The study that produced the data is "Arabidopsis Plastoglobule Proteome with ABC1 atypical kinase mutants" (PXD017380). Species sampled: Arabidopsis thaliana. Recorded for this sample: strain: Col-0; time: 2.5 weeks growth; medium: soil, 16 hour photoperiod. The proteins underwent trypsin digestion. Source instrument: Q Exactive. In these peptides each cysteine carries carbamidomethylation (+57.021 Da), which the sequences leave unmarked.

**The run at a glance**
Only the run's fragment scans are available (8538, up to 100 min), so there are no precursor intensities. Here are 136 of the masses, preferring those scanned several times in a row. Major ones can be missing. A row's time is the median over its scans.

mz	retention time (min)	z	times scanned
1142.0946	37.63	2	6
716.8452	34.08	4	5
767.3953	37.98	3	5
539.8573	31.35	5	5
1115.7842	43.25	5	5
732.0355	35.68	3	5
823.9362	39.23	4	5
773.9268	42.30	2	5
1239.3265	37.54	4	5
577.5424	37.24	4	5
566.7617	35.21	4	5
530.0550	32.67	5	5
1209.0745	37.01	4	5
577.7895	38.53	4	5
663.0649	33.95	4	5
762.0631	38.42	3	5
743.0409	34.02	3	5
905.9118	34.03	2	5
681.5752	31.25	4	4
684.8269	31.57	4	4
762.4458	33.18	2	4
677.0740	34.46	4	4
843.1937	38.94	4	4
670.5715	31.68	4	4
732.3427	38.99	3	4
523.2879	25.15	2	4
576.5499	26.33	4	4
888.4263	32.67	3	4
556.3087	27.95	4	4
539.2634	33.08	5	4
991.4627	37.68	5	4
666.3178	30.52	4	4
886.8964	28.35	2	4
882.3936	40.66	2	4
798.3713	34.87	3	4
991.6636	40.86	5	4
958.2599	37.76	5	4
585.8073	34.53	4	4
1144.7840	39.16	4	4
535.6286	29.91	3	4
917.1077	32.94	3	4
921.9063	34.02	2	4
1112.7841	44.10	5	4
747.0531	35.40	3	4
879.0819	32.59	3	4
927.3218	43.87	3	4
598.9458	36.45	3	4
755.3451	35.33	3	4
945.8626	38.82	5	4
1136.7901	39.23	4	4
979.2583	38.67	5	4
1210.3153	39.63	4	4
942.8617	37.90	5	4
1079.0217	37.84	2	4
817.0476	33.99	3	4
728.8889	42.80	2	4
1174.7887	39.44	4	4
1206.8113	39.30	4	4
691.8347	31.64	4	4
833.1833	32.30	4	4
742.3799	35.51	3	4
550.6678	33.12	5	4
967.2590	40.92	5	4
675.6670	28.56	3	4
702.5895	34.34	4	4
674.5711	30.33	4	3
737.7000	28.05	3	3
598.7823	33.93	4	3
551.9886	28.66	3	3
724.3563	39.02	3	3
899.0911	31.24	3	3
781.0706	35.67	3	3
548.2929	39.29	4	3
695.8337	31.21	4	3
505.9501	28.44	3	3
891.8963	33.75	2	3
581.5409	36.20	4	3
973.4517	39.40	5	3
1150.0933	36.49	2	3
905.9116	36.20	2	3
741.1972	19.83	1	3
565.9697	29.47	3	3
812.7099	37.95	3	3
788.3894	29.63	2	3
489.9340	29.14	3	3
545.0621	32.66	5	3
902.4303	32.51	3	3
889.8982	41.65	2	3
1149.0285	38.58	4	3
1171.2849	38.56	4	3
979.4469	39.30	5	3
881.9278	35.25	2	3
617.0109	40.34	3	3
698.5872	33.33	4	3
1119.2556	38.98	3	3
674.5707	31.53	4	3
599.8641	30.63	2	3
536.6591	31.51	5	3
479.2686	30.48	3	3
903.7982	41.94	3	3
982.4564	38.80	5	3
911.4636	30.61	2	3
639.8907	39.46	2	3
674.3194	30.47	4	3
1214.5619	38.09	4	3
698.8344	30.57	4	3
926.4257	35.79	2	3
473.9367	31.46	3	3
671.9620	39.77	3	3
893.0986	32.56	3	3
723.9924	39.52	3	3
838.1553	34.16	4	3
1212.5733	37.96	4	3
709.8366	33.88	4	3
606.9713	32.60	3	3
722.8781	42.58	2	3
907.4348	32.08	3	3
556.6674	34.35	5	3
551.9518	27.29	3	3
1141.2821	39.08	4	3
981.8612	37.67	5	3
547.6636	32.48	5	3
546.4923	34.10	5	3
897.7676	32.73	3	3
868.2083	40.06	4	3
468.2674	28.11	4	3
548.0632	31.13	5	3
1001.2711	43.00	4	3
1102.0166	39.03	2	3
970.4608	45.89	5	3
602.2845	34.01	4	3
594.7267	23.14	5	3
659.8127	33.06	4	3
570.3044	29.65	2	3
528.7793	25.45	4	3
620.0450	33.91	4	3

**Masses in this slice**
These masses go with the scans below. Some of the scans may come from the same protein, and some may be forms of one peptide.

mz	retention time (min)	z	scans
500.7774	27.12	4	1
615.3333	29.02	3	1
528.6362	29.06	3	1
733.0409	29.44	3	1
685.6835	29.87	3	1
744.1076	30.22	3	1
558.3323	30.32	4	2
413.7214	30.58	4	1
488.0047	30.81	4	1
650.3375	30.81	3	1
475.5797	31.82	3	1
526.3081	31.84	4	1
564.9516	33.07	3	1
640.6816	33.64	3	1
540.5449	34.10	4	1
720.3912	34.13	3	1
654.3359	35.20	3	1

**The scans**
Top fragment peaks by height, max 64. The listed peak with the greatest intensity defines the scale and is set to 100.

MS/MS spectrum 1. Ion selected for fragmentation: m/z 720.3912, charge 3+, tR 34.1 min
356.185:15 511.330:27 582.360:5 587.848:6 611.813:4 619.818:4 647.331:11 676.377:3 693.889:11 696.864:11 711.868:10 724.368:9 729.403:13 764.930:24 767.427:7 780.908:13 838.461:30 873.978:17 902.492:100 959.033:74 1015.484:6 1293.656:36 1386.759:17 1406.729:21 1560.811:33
Shortlist:
  NQIGAFAAPDRIHWAPGLPK - almost certain, 99%
Source protein: Acetyl-coenzyme A synthetase, chloroplastic/glyoxysomal (ACS, B9DGD6)
Explained peaks:
- y5, 511.330
- y6, 582.360
- y10++, 587.848
- y12++, 693.889
- y13++, 729.403
- y14++, 764.930
- y15++, 838.461
- y16++, 873.978
- y17++, 902.492
- y18++, 959.033
- y12, 1386.759

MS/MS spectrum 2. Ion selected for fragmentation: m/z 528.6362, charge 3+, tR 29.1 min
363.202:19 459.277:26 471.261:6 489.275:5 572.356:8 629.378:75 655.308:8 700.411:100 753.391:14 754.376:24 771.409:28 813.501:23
Shortlist:
  QATKDAGVIAGLNVAR - highly likely, 90%
Source protein: Heat shock 70 kDa protein BIP1 (BIP1, Q9LKR3) (or a close relative)
Explained peaks:
- y5, 572.356
- y6, 629.378
- b7-NH3, 655.308
- y7, 700.411
- b8-H2O, 753.391
- b8-NH3, 754.376
- b8, 771.409
- y8, 813.501

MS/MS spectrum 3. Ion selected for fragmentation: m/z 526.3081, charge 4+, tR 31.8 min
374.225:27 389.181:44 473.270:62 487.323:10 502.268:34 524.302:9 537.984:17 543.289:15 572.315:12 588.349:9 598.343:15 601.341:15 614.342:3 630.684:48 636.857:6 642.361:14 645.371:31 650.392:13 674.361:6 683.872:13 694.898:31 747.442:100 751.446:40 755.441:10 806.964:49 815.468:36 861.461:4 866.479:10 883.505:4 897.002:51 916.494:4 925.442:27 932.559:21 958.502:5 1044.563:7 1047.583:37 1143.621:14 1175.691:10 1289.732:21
Shortlist:
  LVPYQIVNKDGKPYIQVK - almost certain, 99%
Source protein: Heat shock 70 kDa protein BIP1 (BIP1, Q9LKR3) (or a close relative)
Explained peaks:
- y6++, 374.225
- int. PYQ, 389.181
- b4, 473.270
- y4, 487.323
- int. PYQI, 502.268
- y9++, 524.302
- y10++, 588.349
- y15+++, 598.343
- b5, 601.341
- b11++, 614.342
- y16+++, 630.684
- y11-NH3++, 636.857
- y11++, 645.371
- y5, 650.392
- y12++, 694.898
- y6, 747.442
- y13++, 751.446
- y14-NH3++, 806.964
- y14++, 815.468
- y15++, 897.002
- y8, 932.559
- y9, 1047.583
- y10, 1175.691
- y11, 1289.732

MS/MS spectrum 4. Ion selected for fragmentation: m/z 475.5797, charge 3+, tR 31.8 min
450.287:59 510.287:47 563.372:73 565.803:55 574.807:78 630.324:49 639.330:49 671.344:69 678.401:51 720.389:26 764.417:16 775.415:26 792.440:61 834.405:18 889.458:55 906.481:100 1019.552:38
Shortlist:
  FEELNNDLFRK - almost certain, 99%
Source protein: Heat shock 70 kDa protein BIP1 (BIP1, Q9LKR3) (or a close relative)
Explained peaks:
- y3, 450.287
- y8++, 510.287
- y4, 563.372
- y9-H2O++, 565.803
- y9++, 574.807
- y10-H2O++, 630.324
- y10++, 639.330
- y5, 678.401
- y6-NH3, 775.415
- y6, 792.440
- y7-NH3, 889.458
- y7, 906.481
- y8, 1019.552

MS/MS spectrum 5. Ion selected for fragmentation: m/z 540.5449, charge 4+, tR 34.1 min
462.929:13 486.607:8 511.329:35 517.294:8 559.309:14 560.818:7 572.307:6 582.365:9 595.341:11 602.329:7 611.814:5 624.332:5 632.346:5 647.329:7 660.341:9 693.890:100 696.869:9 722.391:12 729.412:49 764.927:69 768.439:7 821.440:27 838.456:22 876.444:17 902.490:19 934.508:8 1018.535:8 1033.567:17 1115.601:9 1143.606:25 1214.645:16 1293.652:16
The same neutral mass as scan 1, in a different charge state and at about the same time. Recurring here: scan 1's y5, y6, y12++, y13++, y14++, y15++ and y17++.
Shortlist:
  NQIGAFAAPDRIHWAPGLPK - highly likely, 90%
Source protein: Acetyl-coenzyme A synthetase, chloroplastic/glyoxysomal (ACS, B9DGD6)
Explained peaks:
- y12+++, 462.929
- y13+++, 486.607
- y5, 511.329
- y15+++, 559.309
- y6, 582.365
- y12++, 693.890
- y13++, 729.412
- y14++, 764.927
- y7, 768.439
- y15++, 838.456
- y17++, 902.490

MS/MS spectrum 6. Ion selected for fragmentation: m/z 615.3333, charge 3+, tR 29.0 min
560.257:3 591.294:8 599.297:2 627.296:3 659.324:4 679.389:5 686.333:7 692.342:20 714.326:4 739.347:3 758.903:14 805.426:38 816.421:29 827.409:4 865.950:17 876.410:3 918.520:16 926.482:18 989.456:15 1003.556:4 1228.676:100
Shortlist:
  IVDCKPNVILTCNAVK - almost certain, 99%
Source protein: Acetyl-coenzyme A synthetase, chloroplastic/glyoxysomal (ACS, B9DGD6)
Explained peaks:
- y5, 591.294
- b5-NH3, 599.297
- y6, 692.342
- y13++, 758.903
- y7, 805.426
- y14++, 816.421
- b7, 827.409
- y15++, 865.950
- y8, 918.520
- b8, 926.482
- y11, 1228.676

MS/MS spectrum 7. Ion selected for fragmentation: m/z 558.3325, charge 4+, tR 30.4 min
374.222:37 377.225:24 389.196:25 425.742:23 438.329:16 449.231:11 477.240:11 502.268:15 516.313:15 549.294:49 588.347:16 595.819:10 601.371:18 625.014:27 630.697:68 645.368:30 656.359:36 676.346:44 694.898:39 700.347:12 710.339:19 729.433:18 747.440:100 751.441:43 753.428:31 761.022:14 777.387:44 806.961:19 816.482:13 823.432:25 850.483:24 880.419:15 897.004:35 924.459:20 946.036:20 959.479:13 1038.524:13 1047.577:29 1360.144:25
Against scan 3, this peptide measures about 128.10 Da heavier. The peaks in common include that scan's y6++, y9, y10++, y11++, y12++, y13++, y15++ and y16+++. Moved by the same mass: scan 3's b4 to 601.371 (b5 here), b5 to 729.433 (b6 here).
Shortlist:
  KLVPYQIVNKDGKPYIQVK - almost certain, 99%
Source protein: Heat shock 70 kDa protein BIP1 (BIP1, Q9LKR3) (or a close relative)
Explained peaks:
- y6++, 374.222
- int. PYQI, 502.268
- y10++, 588.347
- b5, 601.371
- y16+++, 630.697
- y11++, 645.368
- y12++, 694.898
- b6, 729.433
- y6, 747.440
- y13++, 751.441
- y14-NH3++, 806.961
- y15++, 897.004
- y9, 1047.577

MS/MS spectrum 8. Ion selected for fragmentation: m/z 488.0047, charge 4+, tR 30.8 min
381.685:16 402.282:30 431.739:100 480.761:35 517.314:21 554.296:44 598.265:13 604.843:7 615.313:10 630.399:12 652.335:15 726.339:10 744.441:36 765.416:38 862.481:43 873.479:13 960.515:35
Shortlist:
  QKWGDQVFSENLDVRK - highly likely, 90%
Source protein: Acetyl-coenzyme A synthetase, chloroplastic/glyoxysomal (ACS, B9DGD6)
Explained peaks:
- y3, 402.282
- y8++, 480.761
- y4, 517.314
- y9++, 554.296
- b5-NH3, 598.265
- y5, 630.399
- y6, 744.441
- y7, 873.479
- y8, 960.515

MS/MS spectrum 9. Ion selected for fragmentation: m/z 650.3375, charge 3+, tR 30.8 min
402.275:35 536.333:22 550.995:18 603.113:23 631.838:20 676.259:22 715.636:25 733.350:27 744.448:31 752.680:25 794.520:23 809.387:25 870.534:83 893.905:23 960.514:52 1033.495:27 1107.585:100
Same neutral mass as scan 8, at another charge and at about the same time. Recurring here: scan 8's y3, y6 and y8.
Shortlist:
  QKWGDQVFSENLDVRK - highly likely, 90%
Source protein: Acetyl-coenzyme A synthetase, chloroplastic/glyoxysomal (ACS, B9DGD6)
Explained peaks:
- y3, 402.275
- y6, 744.448
- y8, 960.514
- y9, 1107.585

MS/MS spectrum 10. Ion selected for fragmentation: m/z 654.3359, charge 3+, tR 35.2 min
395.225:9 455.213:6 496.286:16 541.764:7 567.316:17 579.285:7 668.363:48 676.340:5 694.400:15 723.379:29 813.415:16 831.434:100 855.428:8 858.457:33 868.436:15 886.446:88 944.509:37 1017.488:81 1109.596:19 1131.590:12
Shortlist:
  GVLHTTGGYMIYTATTFK - highly likely, 90%
Source protein: Acetyl-coenzyme A synthetase, chloroplastic/glyoxysomal (ACS, B9DGD6)
Explained peaks:
- y3, 395.225
- y4, 496.286
- y5, 567.316
- y6, 668.363
- b8, 723.379
- y7-H2O, 813.415
- y7, 831.434
- b9-H2O, 868.436
- b9, 886.446
- y8, 944.509
- b10, 1017.488

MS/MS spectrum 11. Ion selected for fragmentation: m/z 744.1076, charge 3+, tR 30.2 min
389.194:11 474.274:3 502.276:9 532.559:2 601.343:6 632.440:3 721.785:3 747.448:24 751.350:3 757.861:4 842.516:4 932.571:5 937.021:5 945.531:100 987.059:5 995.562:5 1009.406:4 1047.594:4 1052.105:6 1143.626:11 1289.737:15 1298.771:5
Against scan 3, the neutral mass is about 128.10 Da heavier. Shared peaks include scan 3's y6, y8, y9 and y11.
Shortlist:
  KLVPYQIVNKDGKPYIQVK - highly likely, 90%
Source protein: Heat shock 70 kDa protein BIP1 (BIP1, Q9LKR3) (or a close relative)
Explained peaks:
- int. PYQIV, 601.343
- y6, 747.448
- b7, 842.516
- y8, 932.571
- y16-NH3++, 937.021
- y16++, 945.531
- y9, 1047.594
- y11, 1289.737
- b11, 1298.771

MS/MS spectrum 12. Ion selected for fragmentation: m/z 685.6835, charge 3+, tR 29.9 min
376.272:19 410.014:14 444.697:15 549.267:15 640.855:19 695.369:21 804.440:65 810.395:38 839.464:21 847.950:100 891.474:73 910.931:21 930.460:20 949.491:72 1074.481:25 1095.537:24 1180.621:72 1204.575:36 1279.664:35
Shortlist:
  ASDSSGGTLVEIKDFGDTKK - highly likely, 90%
Source protein: Phosphoglucan phosphatase LSF1, chloroplastic (LSF1, F4J117)
Explained peaks:
- y6, 695.369
- y15++, 804.440
- y7, 810.395
- y16++, 847.950
- y17++, 891.474
- y10, 1180.621
- y11, 1279.664

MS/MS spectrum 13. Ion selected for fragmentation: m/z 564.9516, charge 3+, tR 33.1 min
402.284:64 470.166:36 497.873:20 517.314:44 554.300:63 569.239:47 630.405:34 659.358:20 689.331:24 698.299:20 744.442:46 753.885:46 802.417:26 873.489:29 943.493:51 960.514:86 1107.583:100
Against scan 8, the neutral mass is about 256.16 Da lighter. Recurring here: that scan's y3, y4, y5, y6, y7, y8 and y9++.
Shortlist:
  WGDQVFSENLDVRK - almost certain, 99%
Source protein: Acetyl-coenzyme A synthetase, chloroplastic/glyoxysomal (ACS, B9DGD6)
Explained peaks:
- y3, 402.284
- b4-NH3, 470.166
- y4, 517.314
- y9++, 554.300
- b5-NH3, 569.239
- y5, 630.405
- y11-NH3++, 659.358
- y6, 744.442
- y13++, 753.885
- y7, 873.489
- y8-NH3, 943.493
- y8, 960.514
- y9, 1107.583

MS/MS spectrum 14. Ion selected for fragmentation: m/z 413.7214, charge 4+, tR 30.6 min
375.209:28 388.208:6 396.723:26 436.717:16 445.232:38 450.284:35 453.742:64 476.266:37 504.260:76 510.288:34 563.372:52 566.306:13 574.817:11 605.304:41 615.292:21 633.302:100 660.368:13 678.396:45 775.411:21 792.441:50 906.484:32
Compared with scan 4, this peptide measures about 227.14 Da heavier. Recurring here: that scan's y3, y4, y5, y6, y7, y8++ and y9++.
Shortlist:
  ARFEELNNDLFRK - almost certain, 99%
Source protein: Heat shock 70 kDa protein BIP1 (BIP1, Q9LKR3) (or a close relative)
Explained peaks:
- y6-NH3++, 388.208
- y6++, 396.723
- y7-NH3++, 445.232
- y3, 450.284
- y7++, 453.742
- a4, 476.266
- b4, 504.260
- y8++, 510.288
- y4, 563.372
- y9-NH3++, 566.306
- y9++, 574.817
- a5, 605.304
- b5-H2O, 615.292
- b5, 633.302
- y5, 678.396
- y6-NH3, 775.411
- y6, 792.441
- y7, 906.484

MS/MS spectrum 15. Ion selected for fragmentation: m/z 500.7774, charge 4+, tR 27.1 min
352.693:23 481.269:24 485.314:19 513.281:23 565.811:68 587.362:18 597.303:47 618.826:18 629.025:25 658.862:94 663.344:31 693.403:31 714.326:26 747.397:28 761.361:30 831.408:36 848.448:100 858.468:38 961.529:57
Compared with scan 6, the neutral mass is about 156.10 Da heavier. Shifted by that mass: scan 6's y5 to 747.397 (y6 here), y6 to 848.448 (y7 here), y7 to 961.529 (y8 here).
Shortlist:
  IVDCKPNVILTCNAVKR - highly likely, 90%
Source protein: Acetyl-coenzyme A synthetase, chloroplastic/glyoxysomal (ACS, B9DGD6)
Explained peaks:
- y8++, 481.269
- y5, 587.362
- y6, 747.397
- y7-NH3, 831.408
- y7, 848.448
- y8, 961.529

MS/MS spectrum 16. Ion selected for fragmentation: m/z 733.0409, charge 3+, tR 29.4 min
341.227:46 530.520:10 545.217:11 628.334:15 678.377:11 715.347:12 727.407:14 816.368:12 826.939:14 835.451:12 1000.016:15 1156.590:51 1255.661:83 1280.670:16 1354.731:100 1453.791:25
Shortlist:
  AQDDVNTVVVDENSIKEPPK - about even, 60%
  other - about even, 40%
Source protein: Transcription factor GTE4 (GTE4, Q9LNC4), if the peptide is right
Explained peaks:
- y11++, 628.334
- y13++, 727.407
- y10, 1156.590
- y11, 1255.661
- y12, 1354.731
- y13, 1453.791

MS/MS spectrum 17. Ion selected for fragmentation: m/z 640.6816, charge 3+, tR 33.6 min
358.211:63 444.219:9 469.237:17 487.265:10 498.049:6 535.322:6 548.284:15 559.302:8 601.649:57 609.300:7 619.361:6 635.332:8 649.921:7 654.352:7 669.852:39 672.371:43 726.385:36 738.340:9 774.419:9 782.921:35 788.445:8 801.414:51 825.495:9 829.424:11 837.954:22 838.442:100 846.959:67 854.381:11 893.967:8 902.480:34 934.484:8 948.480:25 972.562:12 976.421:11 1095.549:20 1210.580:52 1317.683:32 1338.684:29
Shortlist:
  VQQLLKDFFEGKEPNK - almost certain, 99%
Source protein: Heat shock 70 kDa protein BIP1 (BIP1, Q9LKR3) (or a close relative)
Explained peaks:
- y3, 358.211
- y4-H2O, 469.237
- y9++, 548.284
- y6-H2O, 654.352
- y11++, 669.852
- y6, 672.371
- y12++, 726.385
- y13-NH3++, 774.419
- y13++, 782.921
- y7, 801.414
- b7, 825.495
- y14-H2O++, 837.954
- y14-NH3++, 838.442
- y14++, 846.959
- y15-NH3++, 902.480
- y8, 948.480
- b8, 972.562
- y9, 1095.549
- y10, 1210.580
- y11, 1338.684

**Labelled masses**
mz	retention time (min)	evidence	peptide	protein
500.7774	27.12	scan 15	IVDCKPNVILTCNAVKR	ACS
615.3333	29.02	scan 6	IVDCKPNVILTCNAVK	ACS
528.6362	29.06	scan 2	QATKDAGVIAGLNVAR	BIP1 (or a close relative)
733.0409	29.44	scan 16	AQDDVNTVVVDENSIKEPPK (uncertain)	GTE4, if the peptide is right
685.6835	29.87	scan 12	ASDSSGGTLVEIKDFGDTKK	LSF1
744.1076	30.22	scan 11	KLVPYQIVNKDGKPYIQVK	BIP1 (or a close relative)
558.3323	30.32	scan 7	KLVPYQIVNKDGKPYIQVK	BIP1 (or a close relative)
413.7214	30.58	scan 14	ARFEELNNDLFRK	BIP1 (or a close relative)
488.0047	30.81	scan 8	QKWGDQVFSENLDVRK	ACS
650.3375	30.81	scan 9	QKWGDQVFSENLDVRK	ACS
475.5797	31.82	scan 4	FEELNNDLFRK	BIP1 (or a close relative)
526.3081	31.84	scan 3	LVPYQIVNKDGKPYIQVK	BIP1 (or a close relative)
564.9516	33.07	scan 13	WGDQVFSENLDVRK	ACS
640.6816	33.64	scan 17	VQQLLKDFFEGKEPNK	BIP1 (or a close relative)
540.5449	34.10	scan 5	NQIGAFAAPDRIHWAPGLPK	ACS
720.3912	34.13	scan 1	NQIGAFAAPDRIHWAPGLPK	ACS
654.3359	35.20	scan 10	GVLHTTGGYMIYTATTFK	ACS

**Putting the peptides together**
- Scans 1, 5, 6, 8, 9, 10, 13 and 15: 6 peptides of Acetyl-coenzyme A synthetase, chloroplastic/glyoxysomal (ACS, B9DGD6). These scans cover residues 136-151, 265-281, 369-386 and 681-700 of its 743 residues.
- Scans 2, 3, 4, 7, 11, 14 and 17: 6 peptides of Heat shock 70 kDa protein BIP1 (BIP1, Q9LKR3). These scans cover residues 119-137, 188-203, 331-343 and 377-392 of its 669 residues. Each could also come from a close relative.